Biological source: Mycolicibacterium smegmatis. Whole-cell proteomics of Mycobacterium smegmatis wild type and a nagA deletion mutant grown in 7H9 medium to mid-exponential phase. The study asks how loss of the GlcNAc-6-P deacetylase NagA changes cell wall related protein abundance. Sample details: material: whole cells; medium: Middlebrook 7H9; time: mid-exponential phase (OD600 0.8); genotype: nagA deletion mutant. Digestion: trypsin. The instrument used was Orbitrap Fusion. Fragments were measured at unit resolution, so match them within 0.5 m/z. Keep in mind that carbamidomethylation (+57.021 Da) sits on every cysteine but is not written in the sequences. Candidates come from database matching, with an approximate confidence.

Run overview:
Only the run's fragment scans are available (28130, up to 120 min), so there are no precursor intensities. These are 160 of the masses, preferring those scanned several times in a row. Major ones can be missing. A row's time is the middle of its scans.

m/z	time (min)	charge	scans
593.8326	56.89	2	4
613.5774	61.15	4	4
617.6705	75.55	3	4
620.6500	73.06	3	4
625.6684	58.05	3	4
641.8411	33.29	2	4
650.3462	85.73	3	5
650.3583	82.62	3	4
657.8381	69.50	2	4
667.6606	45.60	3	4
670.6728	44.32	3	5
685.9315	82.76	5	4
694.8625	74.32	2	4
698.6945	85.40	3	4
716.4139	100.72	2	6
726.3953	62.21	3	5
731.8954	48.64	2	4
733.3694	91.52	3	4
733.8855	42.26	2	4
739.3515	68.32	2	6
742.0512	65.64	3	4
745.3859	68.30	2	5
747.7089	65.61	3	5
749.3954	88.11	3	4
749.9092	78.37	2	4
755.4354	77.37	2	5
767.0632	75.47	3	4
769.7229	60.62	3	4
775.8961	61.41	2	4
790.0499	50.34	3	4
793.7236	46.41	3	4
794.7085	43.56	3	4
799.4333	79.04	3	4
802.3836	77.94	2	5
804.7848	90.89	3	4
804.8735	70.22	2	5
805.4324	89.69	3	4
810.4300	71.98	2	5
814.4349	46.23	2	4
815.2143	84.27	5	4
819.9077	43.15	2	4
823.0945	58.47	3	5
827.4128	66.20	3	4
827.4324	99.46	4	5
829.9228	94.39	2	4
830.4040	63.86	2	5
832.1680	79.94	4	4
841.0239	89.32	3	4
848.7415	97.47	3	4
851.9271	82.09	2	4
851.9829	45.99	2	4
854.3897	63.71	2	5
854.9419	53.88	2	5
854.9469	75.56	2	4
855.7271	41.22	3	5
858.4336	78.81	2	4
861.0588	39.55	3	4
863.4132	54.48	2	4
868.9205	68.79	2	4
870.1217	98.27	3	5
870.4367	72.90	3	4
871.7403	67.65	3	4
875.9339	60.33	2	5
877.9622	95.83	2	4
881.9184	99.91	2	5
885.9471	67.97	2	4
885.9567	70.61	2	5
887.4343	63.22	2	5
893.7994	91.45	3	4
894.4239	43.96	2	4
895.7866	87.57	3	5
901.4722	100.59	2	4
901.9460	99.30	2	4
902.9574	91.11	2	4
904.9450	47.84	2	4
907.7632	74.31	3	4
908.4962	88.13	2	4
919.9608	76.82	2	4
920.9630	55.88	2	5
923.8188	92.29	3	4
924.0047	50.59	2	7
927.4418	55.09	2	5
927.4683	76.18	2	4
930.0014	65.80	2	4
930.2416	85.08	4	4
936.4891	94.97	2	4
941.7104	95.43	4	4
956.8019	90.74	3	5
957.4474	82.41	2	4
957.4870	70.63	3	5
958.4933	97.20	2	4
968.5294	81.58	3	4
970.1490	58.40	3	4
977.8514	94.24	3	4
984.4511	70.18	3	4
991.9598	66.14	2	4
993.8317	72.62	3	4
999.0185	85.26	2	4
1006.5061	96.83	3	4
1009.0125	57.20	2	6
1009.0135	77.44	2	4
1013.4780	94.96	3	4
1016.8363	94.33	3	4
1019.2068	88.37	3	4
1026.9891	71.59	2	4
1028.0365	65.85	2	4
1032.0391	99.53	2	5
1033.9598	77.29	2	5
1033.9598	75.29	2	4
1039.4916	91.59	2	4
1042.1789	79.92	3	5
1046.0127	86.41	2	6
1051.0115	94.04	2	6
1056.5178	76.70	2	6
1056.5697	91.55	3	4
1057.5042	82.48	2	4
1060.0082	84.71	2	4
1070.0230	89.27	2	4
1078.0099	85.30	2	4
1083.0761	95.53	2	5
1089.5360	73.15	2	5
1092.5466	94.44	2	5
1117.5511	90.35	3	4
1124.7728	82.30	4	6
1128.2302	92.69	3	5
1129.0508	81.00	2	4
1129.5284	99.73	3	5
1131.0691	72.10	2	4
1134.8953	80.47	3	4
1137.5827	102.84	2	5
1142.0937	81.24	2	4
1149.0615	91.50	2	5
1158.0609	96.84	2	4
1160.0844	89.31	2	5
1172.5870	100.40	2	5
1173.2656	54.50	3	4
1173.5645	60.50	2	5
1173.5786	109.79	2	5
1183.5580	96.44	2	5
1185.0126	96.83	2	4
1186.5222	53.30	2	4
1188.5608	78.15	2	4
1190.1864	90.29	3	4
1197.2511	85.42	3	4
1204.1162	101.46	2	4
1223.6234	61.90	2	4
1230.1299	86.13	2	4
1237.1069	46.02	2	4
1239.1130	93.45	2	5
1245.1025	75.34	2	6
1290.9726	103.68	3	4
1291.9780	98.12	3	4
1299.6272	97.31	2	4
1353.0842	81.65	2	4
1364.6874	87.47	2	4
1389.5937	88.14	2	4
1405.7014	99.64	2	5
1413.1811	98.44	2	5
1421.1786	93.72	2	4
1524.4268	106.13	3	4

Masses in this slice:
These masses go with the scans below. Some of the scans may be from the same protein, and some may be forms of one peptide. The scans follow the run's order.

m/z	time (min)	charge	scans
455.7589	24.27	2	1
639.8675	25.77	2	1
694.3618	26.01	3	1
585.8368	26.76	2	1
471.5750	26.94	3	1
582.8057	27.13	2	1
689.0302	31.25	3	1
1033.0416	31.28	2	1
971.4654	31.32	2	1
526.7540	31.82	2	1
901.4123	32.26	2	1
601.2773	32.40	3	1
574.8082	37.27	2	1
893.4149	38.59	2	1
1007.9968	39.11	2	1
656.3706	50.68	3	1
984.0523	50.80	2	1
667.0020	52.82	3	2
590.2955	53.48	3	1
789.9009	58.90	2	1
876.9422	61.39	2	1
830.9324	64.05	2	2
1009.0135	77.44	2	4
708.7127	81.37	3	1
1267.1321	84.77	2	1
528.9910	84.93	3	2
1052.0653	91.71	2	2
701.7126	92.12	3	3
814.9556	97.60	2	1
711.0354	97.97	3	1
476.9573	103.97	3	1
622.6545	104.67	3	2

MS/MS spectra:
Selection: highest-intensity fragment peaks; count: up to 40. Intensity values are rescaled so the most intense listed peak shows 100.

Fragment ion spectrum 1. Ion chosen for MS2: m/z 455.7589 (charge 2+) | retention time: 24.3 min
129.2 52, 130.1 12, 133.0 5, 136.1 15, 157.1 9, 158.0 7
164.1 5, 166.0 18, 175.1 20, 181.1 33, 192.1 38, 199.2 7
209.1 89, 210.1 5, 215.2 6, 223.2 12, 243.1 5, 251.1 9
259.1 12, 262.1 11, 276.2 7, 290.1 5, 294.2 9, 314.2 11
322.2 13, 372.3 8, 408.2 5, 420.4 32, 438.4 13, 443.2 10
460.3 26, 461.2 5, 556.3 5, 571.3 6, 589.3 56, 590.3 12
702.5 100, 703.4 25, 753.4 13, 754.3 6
Potential peptides: {"AHLEALTR": "99%"}
Ion assignments:
- 175.1: y1
- 276.2: y2
- 460.3: y4
- 589.3: y5
- 702.5: y6
- 420.4: y7(2+)
- 209.1: b2
- 322.2: b3
- 157.1: y1-H2O
- 259.1: y2-NH3
- 372.3: y3-NH3
- 443.2: y4-NH3
- 571.3: y5-H2O
- 181.1: a2
- 294.2: a3
- 461.2: y4 isotope
- 590.3: y5 isotope
- 703.4: y6 isotope

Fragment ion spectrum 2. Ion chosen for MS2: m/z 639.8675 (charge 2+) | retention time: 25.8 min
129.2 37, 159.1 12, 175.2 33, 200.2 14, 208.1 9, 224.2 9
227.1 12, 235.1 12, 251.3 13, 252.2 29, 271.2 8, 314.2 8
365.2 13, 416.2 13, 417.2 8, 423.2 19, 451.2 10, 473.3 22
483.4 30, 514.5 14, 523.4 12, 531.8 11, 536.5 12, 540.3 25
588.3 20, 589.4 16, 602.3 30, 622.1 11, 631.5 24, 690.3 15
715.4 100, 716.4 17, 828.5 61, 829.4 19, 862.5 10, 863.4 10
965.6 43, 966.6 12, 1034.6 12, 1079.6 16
Potential peptides: {"KAVVVHGANDLR": "55%", "something unlisted": "45%"}
Ion assignments:
- 175.2: y1
- 588.3: y5
- 1079.6: y10
- 540.3: y10(2+)
- 200.2: b2
- 863.4: y8-H2O

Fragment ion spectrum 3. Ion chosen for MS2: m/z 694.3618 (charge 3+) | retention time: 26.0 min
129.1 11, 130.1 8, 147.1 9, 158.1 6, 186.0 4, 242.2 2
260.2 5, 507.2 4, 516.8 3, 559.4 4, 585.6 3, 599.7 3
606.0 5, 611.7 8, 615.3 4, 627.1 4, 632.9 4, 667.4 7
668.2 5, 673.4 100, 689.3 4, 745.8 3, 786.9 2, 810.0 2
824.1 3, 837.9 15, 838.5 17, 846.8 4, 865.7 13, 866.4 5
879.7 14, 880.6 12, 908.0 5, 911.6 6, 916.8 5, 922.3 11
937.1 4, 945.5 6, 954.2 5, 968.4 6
Potential peptides: {"NAPLTRPRPGHADYAGM(ox)LK": "90%"}
Ion assignments:
- 147.1: y1
- 260.2: y2
- 186.0: b2
- 837.9: b16(2+)
- 911.6: b17(2+)
- 129.1: y1-H2O
- 242.2: y2-H2O
- 866.4: y8-H2O
- 158.1: a2

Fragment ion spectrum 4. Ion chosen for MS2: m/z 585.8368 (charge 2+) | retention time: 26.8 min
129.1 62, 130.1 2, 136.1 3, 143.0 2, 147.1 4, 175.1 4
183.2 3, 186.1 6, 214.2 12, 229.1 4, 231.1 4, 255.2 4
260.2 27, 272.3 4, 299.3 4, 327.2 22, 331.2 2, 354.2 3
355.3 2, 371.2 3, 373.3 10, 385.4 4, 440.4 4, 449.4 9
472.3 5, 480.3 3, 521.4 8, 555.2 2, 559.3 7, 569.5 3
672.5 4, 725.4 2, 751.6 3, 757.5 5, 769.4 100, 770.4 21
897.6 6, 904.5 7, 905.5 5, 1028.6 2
Potential peptides: {"AAMKPISTVPR": "99%"}
Ion assignments:
- 175.1: y1
- 272.3: y2
- 371.2: y3
- 472.3: y4
- 559.3: y5
- 672.5: y6
- 769.4: y7
- 897.6: y8
- 449.4: y8(2+)
- 1028.6: y9
- 143.0: b2
- 255.2: y2-NH3
- 354.2: y3-NH3
- 751.6: y7-H2O
- 770.4: y7 isotope

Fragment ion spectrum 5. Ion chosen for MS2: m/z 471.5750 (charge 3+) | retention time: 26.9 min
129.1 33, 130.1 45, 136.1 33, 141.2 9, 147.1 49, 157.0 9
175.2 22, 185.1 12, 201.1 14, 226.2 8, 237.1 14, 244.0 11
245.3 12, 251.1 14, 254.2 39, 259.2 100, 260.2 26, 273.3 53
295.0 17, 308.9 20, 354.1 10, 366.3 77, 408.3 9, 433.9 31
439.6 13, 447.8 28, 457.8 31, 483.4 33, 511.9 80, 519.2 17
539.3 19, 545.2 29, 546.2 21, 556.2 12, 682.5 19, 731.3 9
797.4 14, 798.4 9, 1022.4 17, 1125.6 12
Potential peptides: {"PRPGHADYAGMLK": "99%"}
Ion assignments:
- 147.1: y1
- 260.2: y2
- 519.2: y5
- 797.4: y7
- 254.2: b2
- 408.3: b4
- 545.2: b5
- 273.3: b5(2+)
- 308.9: b6(2+)
- 731.3: b7
- 366.3: b7(2+)
- 447.8: b8(2+)
- 483.4: b9(2+)
- 1022.4: b10
- 511.9: b10(2+)
- 129.1: y1-H2O
- 130.1: y1-NH3
- 237.1: b2-NH3
- 226.2: a2
- 136.1: imm. Y
- 798.4: y7 isotope

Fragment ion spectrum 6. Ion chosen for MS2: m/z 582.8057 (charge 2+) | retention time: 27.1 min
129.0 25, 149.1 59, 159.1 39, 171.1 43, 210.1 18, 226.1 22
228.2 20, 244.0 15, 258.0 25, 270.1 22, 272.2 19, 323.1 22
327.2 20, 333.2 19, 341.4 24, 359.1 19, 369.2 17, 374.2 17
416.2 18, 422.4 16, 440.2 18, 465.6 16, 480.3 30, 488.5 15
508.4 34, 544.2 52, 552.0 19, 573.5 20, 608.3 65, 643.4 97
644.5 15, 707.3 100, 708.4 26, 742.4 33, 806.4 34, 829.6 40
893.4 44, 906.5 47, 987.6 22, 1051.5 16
Potential peptides: {"LGTSVVQM(ox)SAR": "99%"}
Ion assignments:
- 333.2: y3
- 480.3: y4
- 608.3: y5
- 707.3: y6
- 806.4: y7
- 893.4: y8
- 1051.5: y10
- 171.1: b2
- 272.2: b3
- 359.1: b4
- 228.2: y2-H2O
- 440.2: b5-H2O
- 244.0: a3
- 708.4: y6 isotope

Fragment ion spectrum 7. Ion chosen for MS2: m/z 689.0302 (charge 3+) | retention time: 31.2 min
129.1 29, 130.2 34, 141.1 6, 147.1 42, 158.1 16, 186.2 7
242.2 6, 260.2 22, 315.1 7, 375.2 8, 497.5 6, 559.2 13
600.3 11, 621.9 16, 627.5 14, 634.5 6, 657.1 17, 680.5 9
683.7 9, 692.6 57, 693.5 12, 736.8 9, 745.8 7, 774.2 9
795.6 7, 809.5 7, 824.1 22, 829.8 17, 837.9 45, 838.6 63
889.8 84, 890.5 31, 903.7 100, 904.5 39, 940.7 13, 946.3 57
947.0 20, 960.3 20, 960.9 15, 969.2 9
Against scan 3, the neutral mass is about 15.99 Da lighter. The peaks in common include that scan's b2, b16(2+), y1 and y2. Moved by the same mass, divided by the ion's charge: that scan's b17(2+) to 903.7.
Potential peptides: {"NAPLTRPRPGHADYAGMLK": "99%"}
Ion assignments:
- 147.1: y1
- 260.2: y2
- 940.7: y17(2+)
- 627.5: y17(3+)
- 186.2: b2
- 497.5: b5
- 692.6: b13(2+)
- 774.2: b14(2+)
- 809.5: b15(2+)
- 837.9: b16(2+)
- 559.2: b16(3+)
- 903.7: b17(2+)
- 960.3: b18(2+)
- 129.1: y1-H2O
- 242.2: y2-H2O
- 158.1: a2

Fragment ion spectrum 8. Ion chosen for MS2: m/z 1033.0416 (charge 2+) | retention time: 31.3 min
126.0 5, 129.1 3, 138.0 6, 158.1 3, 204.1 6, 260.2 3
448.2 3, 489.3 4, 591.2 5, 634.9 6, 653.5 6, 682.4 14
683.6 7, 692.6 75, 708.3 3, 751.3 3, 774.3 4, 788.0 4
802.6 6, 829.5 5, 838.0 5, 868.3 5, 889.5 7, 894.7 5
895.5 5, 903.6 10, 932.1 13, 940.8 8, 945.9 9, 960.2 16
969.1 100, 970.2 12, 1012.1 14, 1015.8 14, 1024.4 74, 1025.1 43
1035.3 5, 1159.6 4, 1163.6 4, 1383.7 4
The same neutral mass as scan 7, at another charge and at about the same time. Recurring here: scan 7's b13(2+), b16(2+), b17(2+), b18(2+), y2 and y17(2+).
Potential peptides: {"NAPLTRPRPGHADYAGMLK": "99%"}
Ion assignments:
- 260.2: y2
- 448.2: y4
- 682.4: y6
- 868.3: y8
- 1159.6: y11
- 940.8: y17(2+)
- 653.5: b6
- 634.9: b12(2+)
- 1383.7: b13
- 692.6: b13(2+)
- 838.0: b16(2+)
- 903.6: b17(2+)
- 960.2: b18(2+)
- 129.1: y1-H2O
- 889.5: b8-NH3
- 158.1: a2
- 1024.4: p-H2O(2+)
- 683.6: y6 isotope

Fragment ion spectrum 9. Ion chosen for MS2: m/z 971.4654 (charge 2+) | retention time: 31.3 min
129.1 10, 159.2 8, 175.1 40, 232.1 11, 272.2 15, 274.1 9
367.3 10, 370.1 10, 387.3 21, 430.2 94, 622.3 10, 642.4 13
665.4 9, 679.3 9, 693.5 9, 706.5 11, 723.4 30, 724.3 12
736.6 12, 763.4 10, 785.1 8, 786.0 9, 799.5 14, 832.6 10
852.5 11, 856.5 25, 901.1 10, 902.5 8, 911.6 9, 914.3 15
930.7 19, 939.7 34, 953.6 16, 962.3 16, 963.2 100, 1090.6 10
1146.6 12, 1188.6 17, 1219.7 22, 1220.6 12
Potential peptides: {"RGSVAHDEMYPGPDGVVR": "99%"}
Ion assignments:
- 175.1: y1
- 430.2: y4
- 642.4: y6
- 1090.6: y10
- 1219.7: y11
- 736.6: y13(2+)
- 723.4: b7
- 852.5: b8
- 1146.6: b10
- 706.5: b7-NH3
- 129.1: a1
- 962.3: p-H2O(2+)
- 724.3: b7 isotope
- 1220.6: y11 isotope

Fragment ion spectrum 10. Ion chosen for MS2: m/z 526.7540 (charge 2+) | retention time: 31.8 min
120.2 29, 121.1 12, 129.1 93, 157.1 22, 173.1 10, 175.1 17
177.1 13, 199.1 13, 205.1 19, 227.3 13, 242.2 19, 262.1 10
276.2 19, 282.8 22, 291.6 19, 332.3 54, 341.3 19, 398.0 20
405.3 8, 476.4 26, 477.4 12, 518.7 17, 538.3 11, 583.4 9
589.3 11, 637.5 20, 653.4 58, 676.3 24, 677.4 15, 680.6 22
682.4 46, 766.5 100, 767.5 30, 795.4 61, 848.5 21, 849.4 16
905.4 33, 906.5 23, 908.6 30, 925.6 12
Potential peptides: {"FGGDSLAETR": "99%"}
Ion assignments:
- 175.1: y1
- 276.2: y2
- 405.3: y3
- 476.4: y4
- 589.3: y5
- 676.3: y6
- 848.5: y8
- 905.4: y9
- 205.1: b2
- 262.1: b3
- 157.1: y1-H2O
- 177.1: a2
- 906.5: y9 isotope

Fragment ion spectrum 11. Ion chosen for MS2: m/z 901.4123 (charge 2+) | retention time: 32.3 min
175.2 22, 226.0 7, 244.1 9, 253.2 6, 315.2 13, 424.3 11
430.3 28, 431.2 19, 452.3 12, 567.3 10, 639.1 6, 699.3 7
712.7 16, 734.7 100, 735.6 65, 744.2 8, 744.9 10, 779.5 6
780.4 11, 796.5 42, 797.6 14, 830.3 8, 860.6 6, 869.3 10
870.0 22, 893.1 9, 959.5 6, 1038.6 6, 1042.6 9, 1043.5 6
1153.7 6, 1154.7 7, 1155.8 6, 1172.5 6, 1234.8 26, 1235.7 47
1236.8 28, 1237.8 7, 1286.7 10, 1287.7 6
Potential peptides: {"GSVAHDEM(ox)YPGPDGVVR": "99%"}
Ion assignments:
- 175.2: y1
- 430.3: y4
- 699.3: y7
- 796.5: y8
- 959.5: y9
- 1235.7: y11
- 244.1: b3
- 315.2: b4
- 452.3: b5
- 567.3: b6
- 779.5: y8-NH3
- 226.0: b3-H2O
- 424.3: a5
- 797.6: y8 isotope
- 1236.8: y11 isotope

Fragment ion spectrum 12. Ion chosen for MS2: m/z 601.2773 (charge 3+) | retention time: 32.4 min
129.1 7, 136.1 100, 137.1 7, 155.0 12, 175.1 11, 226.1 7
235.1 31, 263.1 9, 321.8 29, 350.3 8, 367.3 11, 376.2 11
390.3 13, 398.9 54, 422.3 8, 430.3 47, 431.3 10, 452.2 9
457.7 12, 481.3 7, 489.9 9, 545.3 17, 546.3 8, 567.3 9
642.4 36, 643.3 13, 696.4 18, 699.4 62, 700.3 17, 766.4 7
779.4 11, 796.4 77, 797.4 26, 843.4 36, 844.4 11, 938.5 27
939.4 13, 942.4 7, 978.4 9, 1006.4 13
Same neutral mass as scan 11, at another charge and at about the same time. Shared peaks include scan 11's b5, b6, y1, y4, y7 and y8.
Potential peptides: {"GSVAHDEM(ox)YPGPDGVVR": "99%"}
Ion assignments:
- 175.1: y1
- 430.3: y4
- 545.3: y5
- 642.4: y6
- 321.8: y6(2+)
- 699.4: y7
- 350.3: y7(2+)
- 796.4: y8
- 398.9: y8(2+)
- 452.2: b5
- 567.3: b6
- 696.4: b7
- 843.4: b8
- 422.3: b8(2+)
- 1006.4: b9
- 942.4: y9-NH3
- 226.1: b3-H2O
- 136.1: imm. Y
- 431.3: y4 isotope
- 546.3: y5 isotope
- 643.3: y6 isotope
- 700.3: y7 isotope
- 797.4: y8 isotope
- 844.4: b8 isotope

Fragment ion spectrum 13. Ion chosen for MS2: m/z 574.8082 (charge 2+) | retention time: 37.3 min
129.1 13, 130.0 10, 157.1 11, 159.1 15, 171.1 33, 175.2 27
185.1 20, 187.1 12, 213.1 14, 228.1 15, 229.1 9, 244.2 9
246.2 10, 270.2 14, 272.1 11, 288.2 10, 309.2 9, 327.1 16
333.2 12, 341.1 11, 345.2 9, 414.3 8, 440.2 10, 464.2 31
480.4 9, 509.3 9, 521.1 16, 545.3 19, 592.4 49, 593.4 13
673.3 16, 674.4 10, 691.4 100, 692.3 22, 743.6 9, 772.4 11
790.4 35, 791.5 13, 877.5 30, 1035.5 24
Compared with scan 6, this peptide measures about 15.99 Da lighter. Shared peaks include that scan's b2, b3 and y3. Shifted by that mass: scan 6's y4 to 464.2, y5 to 592.4, y6 to 691.4, y7 to 790.4, y8 to 877.5.
Potential peptides: {"LGTSVVQMSAR": "99%"}
Ion assignments:
- 175.2: y1
- 246.2: y2
- 333.2: y3
- 464.2: y4
- 592.4: y5
- 691.4: y6
- 790.4: y7
- 877.5: y8
- 1035.5: y10
- 171.1: b2
- 272.1: b3
- 157.1: y1-H2O
- 228.1: y2-H2O
- 673.3: y6-H2O
- 772.4: y7-H2O
- 341.1: b4-H2O
- 440.2: b5-H2O
- 244.2: a3
- 593.4: y5 isotope
- 692.3: y6 isotope
- 791.5: y7 isotope

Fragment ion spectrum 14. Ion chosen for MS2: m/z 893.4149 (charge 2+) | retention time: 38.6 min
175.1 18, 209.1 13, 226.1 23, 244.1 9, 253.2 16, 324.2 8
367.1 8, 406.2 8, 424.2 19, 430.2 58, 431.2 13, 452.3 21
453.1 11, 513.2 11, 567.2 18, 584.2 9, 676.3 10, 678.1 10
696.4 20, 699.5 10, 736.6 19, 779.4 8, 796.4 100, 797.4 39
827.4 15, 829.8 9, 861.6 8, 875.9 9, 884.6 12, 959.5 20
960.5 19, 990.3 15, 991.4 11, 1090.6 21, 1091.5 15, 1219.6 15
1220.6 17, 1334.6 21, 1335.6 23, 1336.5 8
Relative to scan 11, the neutral mass is about 15.99 Da lighter. Recurring here: scan 11's b3, b5, b6, y1, y4, y7, y8 and y9. Moved by the same mass: scan 11's y11 to 1219.6.
Potential peptides: {"GSVAHDEMYPGPDGVVR": "99%"}
Ion assignments:
- 175.1: y1
- 430.2: y4
- 699.5: y7
- 796.4: y8
- 959.5: y9
- 1090.6: y10
- 1219.6: y11
- 1334.6: y12
- 736.6: y13(2+)
- 244.1: b3
- 452.3: b5
- 567.2: b6
- 696.4: b7
- 827.4: b8
- 990.3: b9
- 779.4: y8-NH3
- 226.1: b3-H2O
- 424.2: a5
- 884.6: p-H2O(2+)
- 431.2: y4 isotope
- 797.4: y8 isotope
- 991.4: b9 isotope
- 1091.5: y10 isotope

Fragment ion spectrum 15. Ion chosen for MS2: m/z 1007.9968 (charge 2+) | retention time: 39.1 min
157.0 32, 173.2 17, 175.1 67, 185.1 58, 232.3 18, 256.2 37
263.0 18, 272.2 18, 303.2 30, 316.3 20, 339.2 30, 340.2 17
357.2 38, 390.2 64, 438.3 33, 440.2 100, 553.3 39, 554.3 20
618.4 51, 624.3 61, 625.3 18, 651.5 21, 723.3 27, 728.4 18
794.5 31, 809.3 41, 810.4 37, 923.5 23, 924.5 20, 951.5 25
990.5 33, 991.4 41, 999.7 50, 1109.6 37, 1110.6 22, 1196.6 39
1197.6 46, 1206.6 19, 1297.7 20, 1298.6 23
Potential peptides: {"ALATVDM(ox)TSGEEAVAIHQR": "99%"}
Ion assignments:
- 175.1: y1
- 303.2: y2
- 440.2: y3
- 553.3: y4
- 624.3: y5
- 794.5: y7
- 923.5: y8
- 1109.6: y10
- 1196.6: y11
- 1297.7: y12
- 185.1: b2
- 256.2: b3
- 357.2: b4
- 339.2: b4-H2O
- 438.3: b5-H2O
- 157.0: a2 or y1-H2O
- 723.3: y6 or y13(2+)
- 625.3: y5 isotope
- 1110.6: y10 isotope

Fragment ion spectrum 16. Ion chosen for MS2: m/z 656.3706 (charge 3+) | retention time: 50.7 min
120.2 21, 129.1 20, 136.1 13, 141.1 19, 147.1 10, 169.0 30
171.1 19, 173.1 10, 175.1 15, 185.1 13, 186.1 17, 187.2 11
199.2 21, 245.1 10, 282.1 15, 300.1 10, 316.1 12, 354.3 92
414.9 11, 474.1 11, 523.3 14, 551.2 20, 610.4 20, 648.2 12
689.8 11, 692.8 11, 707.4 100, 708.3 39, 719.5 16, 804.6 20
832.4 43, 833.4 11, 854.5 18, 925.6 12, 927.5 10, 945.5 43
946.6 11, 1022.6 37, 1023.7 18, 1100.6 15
Potential peptides: {"VVNTHPALLPAFPGAHAVR": "99%"}
Ion assignments:
- 175.1: y1
- 173.1: y3(2+)
- 610.4: y6
- 707.4: y7
- 354.3: y7(2+)
- 854.5: y8
- 925.6: y9
- 1022.6: y10
- 199.2: b2
- 551.2: b5
- 648.2: b6
- 719.5: b7
- 832.4: b8
- 945.5: b9
- 927.5: b9-H2O
- 171.1: a2
- 523.3: a5
- 804.6: a8
- 120.2: imm. F
- 708.3: y7 isotope
- 833.4: b8 isotope
- 946.6: b9 isotope
- 1023.7: y10 isotope

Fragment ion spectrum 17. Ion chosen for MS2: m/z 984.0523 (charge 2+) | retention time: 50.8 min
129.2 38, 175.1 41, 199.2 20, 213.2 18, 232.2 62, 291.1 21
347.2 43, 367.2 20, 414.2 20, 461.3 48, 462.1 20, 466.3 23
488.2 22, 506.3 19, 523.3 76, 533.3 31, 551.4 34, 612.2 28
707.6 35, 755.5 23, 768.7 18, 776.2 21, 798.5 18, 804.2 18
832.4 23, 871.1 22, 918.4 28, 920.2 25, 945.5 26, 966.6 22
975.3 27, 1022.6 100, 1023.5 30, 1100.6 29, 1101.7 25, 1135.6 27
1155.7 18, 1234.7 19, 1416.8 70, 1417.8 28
The same neutral mass as scan 16, in a different charge state and at about the same time. Recurring here: scan 16's b2, b5, b8, b9, y1 and y10.
Potential peptides: {"VVNTHPALLPAFPGAHAVR": "90%"}
Ion assignments:
- 175.1: y1
- 1022.6: y10
- 1135.6: y11
- 1416.8: y14
- 199.2: b2
- 414.2: b4
- 551.4: b5
- 832.4: b8
- 945.5: b9
- 533.3: b5-H2O
- 523.3: a5
- 975.3: p-H2O(2+)
- 1023.5: y10 isotope
- 1417.8: y14 isotope

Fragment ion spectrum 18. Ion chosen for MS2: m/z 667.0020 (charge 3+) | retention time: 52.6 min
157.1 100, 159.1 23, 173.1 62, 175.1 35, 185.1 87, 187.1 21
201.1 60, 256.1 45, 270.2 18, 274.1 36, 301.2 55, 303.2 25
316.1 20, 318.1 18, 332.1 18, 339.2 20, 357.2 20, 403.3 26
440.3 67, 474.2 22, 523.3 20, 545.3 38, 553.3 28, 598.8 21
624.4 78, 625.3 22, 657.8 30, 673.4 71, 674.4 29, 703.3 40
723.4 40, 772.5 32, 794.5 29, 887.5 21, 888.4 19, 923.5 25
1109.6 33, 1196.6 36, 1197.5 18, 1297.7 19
Compared with scan 15, this peptide measures about 15.99 Da lighter. Recurring here: that scan's y3, y4, y5, y7, y8, y10, y11 and y12.
Potential peptides: {"ALATVDMTSGEEAVAIHQR": "99%"}
Ion assignments:
- 175.1: y1
- 303.2: y2
- 440.3: y3
- 553.3: y4
- 624.4: y5
- 723.4: y6
- 794.5: y7
- 923.5: y8
- 1109.6: y10
- 1196.6: y11
- 598.8: y11(2+)
- 1297.7: y12
- 772.5: y14(2+)
- 185.1: b2
- 256.1: b3
- 357.2: b4
- 474.2: b10(2+)
- 339.2: b4-H2O
- 157.1: a2 or y1-H2O
- 625.3: y5 isotope
- 1197.5: y11 isotope

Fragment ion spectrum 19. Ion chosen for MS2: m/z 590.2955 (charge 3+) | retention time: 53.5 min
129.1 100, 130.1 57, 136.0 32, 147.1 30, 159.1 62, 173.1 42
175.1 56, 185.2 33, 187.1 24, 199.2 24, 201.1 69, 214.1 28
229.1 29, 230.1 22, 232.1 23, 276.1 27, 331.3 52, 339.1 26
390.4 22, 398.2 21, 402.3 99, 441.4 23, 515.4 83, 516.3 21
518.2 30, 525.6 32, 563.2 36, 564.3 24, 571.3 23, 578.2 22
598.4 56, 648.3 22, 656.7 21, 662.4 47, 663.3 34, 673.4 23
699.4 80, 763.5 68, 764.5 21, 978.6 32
Potential peptides: {"MKFEQDQVTM(ox)LAGVR": "90%", "M(ox)KFEQDQVTMLAGVR": "5%"}
Ion assignments (top candidate):
- 175.1: y1
- 331.3: y3
- 402.3: y4
- 515.4: y5
- 662.4: y6
- 763.5: y7
- 390.4: b6(2+)
- 232.1: a2
- 516.3: y5 isotope
- 764.5: y7 isotope

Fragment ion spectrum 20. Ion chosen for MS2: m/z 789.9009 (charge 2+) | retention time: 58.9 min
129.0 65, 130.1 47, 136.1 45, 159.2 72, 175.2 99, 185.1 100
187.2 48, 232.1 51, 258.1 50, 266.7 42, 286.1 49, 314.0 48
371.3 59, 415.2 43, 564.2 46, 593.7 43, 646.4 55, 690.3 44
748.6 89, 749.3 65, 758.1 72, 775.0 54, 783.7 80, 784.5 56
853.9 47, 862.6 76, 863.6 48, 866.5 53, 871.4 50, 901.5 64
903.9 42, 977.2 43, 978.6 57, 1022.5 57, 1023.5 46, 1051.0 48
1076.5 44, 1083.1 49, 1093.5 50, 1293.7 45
Potential peptides: {"VWEAAGVTTM(ox)VVSGR": "99%"}
Ion assignments:
- 175.2: y1
- 232.1: y2
- 866.5: y8
- 1022.5: y10
- 1093.5: y11
- 1293.7: y13
- 286.1: b2
- 415.2: b3
- 258.1: a2
- 159.2: imm. W
- 1023.5: y10 isotope

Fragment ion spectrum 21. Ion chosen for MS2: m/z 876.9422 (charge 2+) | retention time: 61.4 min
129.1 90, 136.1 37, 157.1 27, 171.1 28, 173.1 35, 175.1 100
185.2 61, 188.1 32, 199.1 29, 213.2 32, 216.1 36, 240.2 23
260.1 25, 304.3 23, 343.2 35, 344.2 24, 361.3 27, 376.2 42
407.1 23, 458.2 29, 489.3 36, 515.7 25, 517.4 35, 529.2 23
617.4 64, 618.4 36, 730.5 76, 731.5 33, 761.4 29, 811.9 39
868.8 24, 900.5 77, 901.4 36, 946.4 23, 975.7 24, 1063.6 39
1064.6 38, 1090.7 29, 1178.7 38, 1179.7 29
Potential peptides: {"MKFEQDQVTMLAGVR": "90%"}
Ion assignments:
- 175.1: y1
- 811.9: y14(2+)
- 260.1: b2
- 407.1: b3
- 157.1: y1-H2O
- 761.4: b6-H2O
- 1090.7: b9-NH3
- 868.8: p-NH3(2+)

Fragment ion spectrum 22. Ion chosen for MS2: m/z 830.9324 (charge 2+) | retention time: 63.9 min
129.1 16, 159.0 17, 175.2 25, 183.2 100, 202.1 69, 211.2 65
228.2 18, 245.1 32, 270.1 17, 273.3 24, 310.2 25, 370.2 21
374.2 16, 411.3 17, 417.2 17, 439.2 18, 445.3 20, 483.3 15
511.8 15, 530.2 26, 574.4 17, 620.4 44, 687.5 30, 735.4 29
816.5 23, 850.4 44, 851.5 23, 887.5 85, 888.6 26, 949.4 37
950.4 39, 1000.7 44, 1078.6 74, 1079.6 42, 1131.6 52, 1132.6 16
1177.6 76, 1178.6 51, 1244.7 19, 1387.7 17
Potential peptides: {"ASEELMIAEIEAAKR": "99%"}
Ion assignments:
- 175.2: y1
- 374.2: y3
- 445.3: y4
- 574.4: y5
- 816.5: y7
- 887.5: y8
- 1000.7: y9
- 1131.6: y10
- 1244.7: y11
- 159.0: b2
- 417.2: b4
- 530.2: b5
- 270.1: b3-H2O
- 687.5: y6 or y12(2+)
- 888.6: y8 isotope
- 1132.6: y10 isotope

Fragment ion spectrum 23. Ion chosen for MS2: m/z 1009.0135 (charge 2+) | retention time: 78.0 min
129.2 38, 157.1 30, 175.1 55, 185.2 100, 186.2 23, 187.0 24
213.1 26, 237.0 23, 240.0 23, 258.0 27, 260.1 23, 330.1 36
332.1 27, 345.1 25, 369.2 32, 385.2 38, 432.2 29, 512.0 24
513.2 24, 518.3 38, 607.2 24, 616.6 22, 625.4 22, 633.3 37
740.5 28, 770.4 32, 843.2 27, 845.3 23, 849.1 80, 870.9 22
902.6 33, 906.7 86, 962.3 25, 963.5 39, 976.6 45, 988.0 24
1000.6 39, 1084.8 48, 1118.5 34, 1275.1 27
Potential peptides: {"QESGLLDGVSEIGSGSVVQR": "90%"}
Ion assignments:
- 175.1: y1
- 902.6: y9
- 1118.5: y11
- 258.0: b2
- 345.1: b3
- 157.1: y1-H2O
- 240.0: b2-H2O
- 385.2: b4-NH3 or y3-NH3

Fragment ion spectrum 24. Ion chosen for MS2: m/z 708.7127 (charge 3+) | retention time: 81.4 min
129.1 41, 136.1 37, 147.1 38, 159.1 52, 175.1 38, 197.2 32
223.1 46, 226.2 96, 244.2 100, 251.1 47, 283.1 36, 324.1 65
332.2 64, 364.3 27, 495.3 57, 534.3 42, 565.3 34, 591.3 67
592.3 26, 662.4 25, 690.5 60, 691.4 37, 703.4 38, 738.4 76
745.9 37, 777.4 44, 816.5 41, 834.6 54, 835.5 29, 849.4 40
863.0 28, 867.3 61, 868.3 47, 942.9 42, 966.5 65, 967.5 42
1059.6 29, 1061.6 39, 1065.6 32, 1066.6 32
Potential peptides: {"HILGLGVSGPQVVEGWYGQK": "99%"}
Ion assignments:
- 147.1: y1
- 332.2: y3
- 495.3: y4
- 738.4: y6
- 867.3: y7
- 966.5: y8
- 1065.6: y9
- 251.1: b2
- 364.3: b3
- 534.3: b5
- 591.3: b6
- 690.5: b7
- 777.4: b8
- 834.6: b9
- 1059.6: b11
- 129.1: y1-H2O
- 816.5: b9-H2O
- 223.1: a2
- 662.4: a7
- 136.1: imm. Y
- 159.1: imm. W
- 592.3: b6 isotope
- 835.5: b9 isotope
- 967.5: y8 isotope

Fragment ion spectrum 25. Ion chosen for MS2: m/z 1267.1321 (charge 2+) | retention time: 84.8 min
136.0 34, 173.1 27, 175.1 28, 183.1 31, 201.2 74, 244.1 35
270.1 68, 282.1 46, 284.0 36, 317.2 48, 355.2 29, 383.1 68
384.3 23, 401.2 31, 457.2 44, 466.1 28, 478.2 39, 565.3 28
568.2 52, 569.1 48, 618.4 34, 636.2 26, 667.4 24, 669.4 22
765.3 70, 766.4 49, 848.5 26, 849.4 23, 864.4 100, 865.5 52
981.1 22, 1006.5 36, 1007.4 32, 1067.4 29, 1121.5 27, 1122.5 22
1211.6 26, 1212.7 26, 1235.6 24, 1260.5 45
Potential peptides: {"VTVTPGDIGQPYAIDASGPVYDAAR": "90%"}
Ion assignments:
- 175.1: y1
- 317.2: y3
- 848.5: y8
- 1006.5: y10
- 1121.5: y11
- 1067.4: y21(2+)
- 201.2: b2
- 401.2: b4
- 981.1: y19-H2O(2+)
- 183.1: b2-H2O
- 282.1: b3-H2O
- 383.1: b4-H2O
- 765.3: b8-H2O
- 1211.6: b12-NH3
- 173.1: a2
- 136.0: imm. Y
- 384.3: b4-H2O isotope
- 1122.5: y11 isotope

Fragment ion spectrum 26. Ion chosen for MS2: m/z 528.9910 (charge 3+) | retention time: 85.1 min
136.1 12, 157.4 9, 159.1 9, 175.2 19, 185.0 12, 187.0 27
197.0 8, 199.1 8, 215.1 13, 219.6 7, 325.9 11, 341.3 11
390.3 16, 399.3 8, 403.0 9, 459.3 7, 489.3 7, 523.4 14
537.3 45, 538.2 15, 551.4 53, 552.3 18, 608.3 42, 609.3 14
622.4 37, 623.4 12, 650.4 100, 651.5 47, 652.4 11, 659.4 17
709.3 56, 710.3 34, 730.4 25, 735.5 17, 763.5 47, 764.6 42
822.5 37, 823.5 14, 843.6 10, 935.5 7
Potential peptides: {"RIAPIVILTAFSQR": "99%"}
Ion assignments:
- 175.2: y1
- 390.3: y3
- 537.3: y4
- 608.3: y5
- 709.3: y6
- 822.5: y7
- 935.5: y8
- 341.3: b3
- 219.6: b4(2+)
- 551.4: b5
- 650.4: b6
- 325.9: b6(2+)
- 763.5: b7
- 489.3: b9(2+)
- 459.3: y8-H2O(2+)
- 622.4: a6 or y11(2+)
- 538.2: y4 isotope
- 552.3: b5 isotope
- 609.3: y5 isotope
- 651.5: b6 isotope
- 710.3: y6 isotope
- 823.5: y7 isotope

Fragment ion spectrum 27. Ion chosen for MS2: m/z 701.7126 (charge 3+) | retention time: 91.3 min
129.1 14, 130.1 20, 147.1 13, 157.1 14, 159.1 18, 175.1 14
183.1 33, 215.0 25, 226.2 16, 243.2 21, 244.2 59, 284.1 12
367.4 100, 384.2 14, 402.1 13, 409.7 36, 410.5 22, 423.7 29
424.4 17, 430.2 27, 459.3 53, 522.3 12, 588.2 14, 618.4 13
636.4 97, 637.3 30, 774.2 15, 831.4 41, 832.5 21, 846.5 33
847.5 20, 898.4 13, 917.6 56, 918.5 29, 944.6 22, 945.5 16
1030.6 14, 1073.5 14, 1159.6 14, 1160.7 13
Potential peptides: {"HGLTLGGPIAIEIGNTEWPK": "99%"}
Ion assignments:
- 147.1: y1
- 244.2: y2
- 430.2: y3
- 774.2: y6
- 831.4: y7
- 944.6: y8
- 1073.5: y9
- 898.4: y17(2+)
- 522.3: b5
- 636.4: b7
- 367.4: b8(2+)
- 846.5: b9
- 423.7: b9(2+)
- 917.6: b10
- 459.3: b10(2+)
- 1030.6: b11
- 1159.6: b12
- 129.1: y1-H2O
- 130.1: y1-NH3
- 226.2: y2-H2O
- 618.4: b7-H2O
- 159.1: imm. W
- 637.3: b7 isotope
- 832.5: y7 isotope
- 847.5: b9 isotope
- 918.5: b10 isotope
- 945.5: y8 isotope

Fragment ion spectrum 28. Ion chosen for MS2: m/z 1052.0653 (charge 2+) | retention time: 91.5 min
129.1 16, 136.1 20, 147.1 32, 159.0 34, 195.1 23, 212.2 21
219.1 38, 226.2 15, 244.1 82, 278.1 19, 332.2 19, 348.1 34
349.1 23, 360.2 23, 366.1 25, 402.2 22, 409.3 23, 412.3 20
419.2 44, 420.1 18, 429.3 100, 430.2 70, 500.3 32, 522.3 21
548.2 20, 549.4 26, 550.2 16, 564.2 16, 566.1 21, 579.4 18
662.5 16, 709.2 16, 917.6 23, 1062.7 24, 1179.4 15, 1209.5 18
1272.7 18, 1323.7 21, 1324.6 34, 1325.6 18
Same neutral mass as scan 27, in a different charge state and at about the same time. Shared peaks include that scan's b5, b10, y1 and y2.
Potential peptides: {"HGLTLGGPIAIEIGNTEWPK": "90%"}
Ion assignments:
- 147.1: y1
- 244.1: y2
- 195.1: b2
- 409.3: b4
- 522.3: b5
- 579.4: b6
- 917.6: b10
- 1272.7: b13
- 129.1: y1-H2O
- 226.2: y2-H2O
- 412.3: y3-H2O
- 159.0: imm. W

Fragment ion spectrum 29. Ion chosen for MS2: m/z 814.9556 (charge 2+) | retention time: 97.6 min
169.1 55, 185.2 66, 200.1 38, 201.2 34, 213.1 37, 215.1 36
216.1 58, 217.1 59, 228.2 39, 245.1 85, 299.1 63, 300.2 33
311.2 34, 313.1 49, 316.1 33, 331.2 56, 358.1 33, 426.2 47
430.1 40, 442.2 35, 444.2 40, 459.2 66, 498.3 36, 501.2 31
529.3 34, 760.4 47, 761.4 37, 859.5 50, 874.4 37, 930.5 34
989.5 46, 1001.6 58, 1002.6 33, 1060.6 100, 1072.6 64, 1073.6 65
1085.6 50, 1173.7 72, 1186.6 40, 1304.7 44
Potential peptides: {"LDSQLAAAVMGIQAIK": "99%"}
Ion assignments:
- 331.2: y3
- 459.2: y4
- 760.4: y7
- 859.5: y8
- 430.1: y8(2+)
- 930.5: y9
- 1001.6: y10
- 501.2: y10(2+)
- 1072.6: y11
- 316.1: b3
- 444.2: b4
- 313.1: y3-H2O
- 426.2: b4-H2O
- 1002.6: y10 isotope

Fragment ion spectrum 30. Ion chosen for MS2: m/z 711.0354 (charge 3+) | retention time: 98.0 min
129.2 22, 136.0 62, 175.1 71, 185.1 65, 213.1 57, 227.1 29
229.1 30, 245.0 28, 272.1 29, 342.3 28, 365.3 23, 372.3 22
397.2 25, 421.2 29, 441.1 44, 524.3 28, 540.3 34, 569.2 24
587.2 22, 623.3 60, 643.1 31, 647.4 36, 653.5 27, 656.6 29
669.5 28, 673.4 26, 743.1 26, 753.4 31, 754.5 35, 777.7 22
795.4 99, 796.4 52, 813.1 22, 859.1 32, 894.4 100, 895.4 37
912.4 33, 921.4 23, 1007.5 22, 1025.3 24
Potential peptides: {"VIPDEVVDDAAIVGDVSYVR": "90%"}
Ion assignments:
- 175.1: y1
- 524.3: y4
- 623.3: y5
- 795.4: y7
- 894.4: y8
- 1007.5: y9
- 213.1: b2
- 185.1: a2
- 397.2: a4
- 136.0: imm. Y
- 796.4: y7 isotope
- 895.4: y8 isotope

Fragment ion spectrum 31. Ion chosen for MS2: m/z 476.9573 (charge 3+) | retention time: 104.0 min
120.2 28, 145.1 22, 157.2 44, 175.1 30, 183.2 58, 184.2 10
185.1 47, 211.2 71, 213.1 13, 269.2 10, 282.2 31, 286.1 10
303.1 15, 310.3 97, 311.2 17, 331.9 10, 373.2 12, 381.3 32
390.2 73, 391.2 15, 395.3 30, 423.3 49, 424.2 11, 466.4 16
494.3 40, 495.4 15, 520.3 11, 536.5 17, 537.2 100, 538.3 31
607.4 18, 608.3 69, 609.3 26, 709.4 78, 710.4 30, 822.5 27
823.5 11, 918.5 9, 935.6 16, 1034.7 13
Relative to scan 26, this peptide measures about 156.10 Da lighter. Shared peaks include scan 26's y1, y3, y4, y5, y6, y7 and y8. Moved by the same mass: that scan's b3 to 185.1 (b2 here), b5 to 395.3 (b4 here), b6 to 494.3 (b5 here), b7 to 607.4 (b6 here).
Potential peptides: {"IAPIVILTAFSQR": "99%"}
Ion assignments:
- 175.1: y1
- 303.1: y2
- 390.2: y3
- 537.2: y4
- 269.2: y4(2+)
- 608.3: y5
- 709.4: y6
- 822.5: y7
- 935.6: y8
- 1034.7: y9
- 185.1: b2
- 282.2: b3
- 395.3: b4
- 494.3: b5
- 607.4: b6
- 286.1: y2-NH3
- 373.2: y3-NH3
- 918.5: y8-NH3
- 157.2: a2
- 520.3: b10(2+) or y4-NH3
- 120.2: imm. F
- 391.2: y3 isotope
- 495.4: b5 isotope
- 538.3: y4 isotope
- 609.3: y5 isotope
- 710.4: y6 isotope
- 823.5: y7 isotope

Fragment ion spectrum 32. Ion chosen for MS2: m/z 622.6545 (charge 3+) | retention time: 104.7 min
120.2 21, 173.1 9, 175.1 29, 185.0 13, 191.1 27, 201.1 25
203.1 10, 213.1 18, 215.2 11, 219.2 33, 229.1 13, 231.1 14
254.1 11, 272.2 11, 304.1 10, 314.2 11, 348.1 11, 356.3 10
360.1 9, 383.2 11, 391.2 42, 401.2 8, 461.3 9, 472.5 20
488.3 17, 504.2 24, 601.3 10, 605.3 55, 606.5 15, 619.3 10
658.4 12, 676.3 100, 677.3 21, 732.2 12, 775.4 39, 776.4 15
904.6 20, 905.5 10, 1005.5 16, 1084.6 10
Potential peptides: {"FAELSALETEVATLSER": "99%"}
Ion assignments:
- 175.1: y1
- 304.1: y2
- 391.2: y3
- 504.2: y4
- 605.3: y5
- 676.3: y6
- 775.4: y7
- 904.6: y8
- 1005.5: y9
- 219.2: b2
- 348.1: b3
- 461.3: b4
- 231.1: b4(2+)
- 619.3: b6
- 658.4: y6-H2O
- 201.1: b2-H2O
- 601.3: b6-H2O
- 191.1: a2
- 606.5: y5 isotope
- 677.3: y6 isotope
- 776.4: y7 isotope
- 905.5: y8 isotope

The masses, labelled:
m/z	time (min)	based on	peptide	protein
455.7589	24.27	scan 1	AHLEALTR	Peptidase M20 (I7GE21)
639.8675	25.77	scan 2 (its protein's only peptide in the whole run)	KAVVVHGANDLR (uncertain)	L-idonate 5-dehydrogenase (A0QWE4), if the peptide is right (rests on one peptide)
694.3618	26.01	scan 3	NAPLTRPRPGHADYAGM(ox)LK	aroC
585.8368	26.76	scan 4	AAMKPISTVPR	aroC
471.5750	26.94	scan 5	PRPGHADYAGMLK	aroC
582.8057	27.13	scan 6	LGTSVVQM(ox)SAR	FMN-dependent monooxygenase (A0R4Q8)
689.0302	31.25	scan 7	NAPLTRPRPGHADYAGMLK	aroC
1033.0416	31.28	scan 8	NAPLTRPRPGHADYAGMLK	aroC
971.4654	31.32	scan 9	RGSVAHDEMYPGPDGVVR	aroC
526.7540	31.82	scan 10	FGGDSLAETR	aroC
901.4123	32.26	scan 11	GSVAHDEM(ox)YPGPDGVVR	aroC
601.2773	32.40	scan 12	GSVAHDEM(ox)YPGPDGVVR	aroC
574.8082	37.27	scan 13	LGTSVVQMSAR	FMN-dependent monooxygenase (A0R4Q8)
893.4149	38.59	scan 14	GSVAHDEMYPGPDGVVR	aroC
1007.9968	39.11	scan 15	ALATVDM(ox)TSGEEAVAIHQR	aroC
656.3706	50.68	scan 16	VVNTHPALLPAFPGAHAVR	purN
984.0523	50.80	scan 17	VVNTHPALLPAFPGAHAVR	purN
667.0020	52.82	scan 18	ALATVDMTSGEEAVAIHQR	aroC
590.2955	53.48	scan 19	MKFEQDQVTM(ox)LAGVR (site uncertain)	aroC
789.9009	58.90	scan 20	VWEAAGVTTM(ox)VVSGR	FMN-dependent monooxygenase (A0R4Q8)
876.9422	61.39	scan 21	MKFEQDQVTMLAGVR	aroC
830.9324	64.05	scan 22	ASEELMIAEIEAAKR	aroC
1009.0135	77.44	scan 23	QESGLLDGVSEIGSGSVVQR	Peptidase M20 (I7GE21)
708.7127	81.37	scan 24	HILGLGVSGPQVVEGWYGQK	FMN-dependent monooxygenase (A0R4Q8)
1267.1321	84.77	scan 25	VTVTPGDIGQPYAIDASGPVYDAAR	Peptidase M20 (I7GE21)
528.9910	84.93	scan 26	RIAPIVILTAFSQR	Transcriptional regulatory protein PdtaR (A0QXB9)
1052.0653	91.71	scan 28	HGLTLGGPIAIEIGNTEWPK	aroC
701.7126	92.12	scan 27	HGLTLGGPIAIEIGNTEWPK	aroC
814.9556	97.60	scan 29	LDSQLAAAVMGIQAIK	aroC
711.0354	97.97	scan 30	VIPDEVVDDAAIVGDVSYVR	FMN-dependent monooxygenase (A0R4Q8)
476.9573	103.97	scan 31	IAPIVILTAFSQR	Transcriptional regulatory protein PdtaR (A0QXB9)
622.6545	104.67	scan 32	FAELSALETEVATLSER	Transcriptional regulatory protein PdtaR (A0QXB9)

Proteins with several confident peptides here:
- Scans 1, 23 and 25: 3 peptides of Peptidase M20 (MSMEI_4635, I7GE21). These scans cover residues 261-280, 324-331 and 343-367 of its 442 residues.
- Scans 3, 4, 5, 7, 8, 9, 10, 11, 12, 14, 15, 18, 19, 21, 22, 27, 28 and 29: 11 peptides of Chorismate synthase (aroC, A0QWQ9). These scans cover residues 50-84, 104-122, 199-213, 243-258, 272-289, 311-340 and 369-378 of its 399 residues.
- Scans 6, 13, 20, 24 and 30: 4 peptides of FMN-dependent monooxygenase (MSMEG_5920, A0R4Q8). These scans cover residues 59-69, 89-108, 293-312 and 317-331 of its 343 residues.
- Scans 26, 31 and 32: 3 peptides of Transcriptional regulatory protein PdtaR (MSMEG_3246, A0QXB9). These scans cover residues 82-95 and 130-146 of its 208 residues.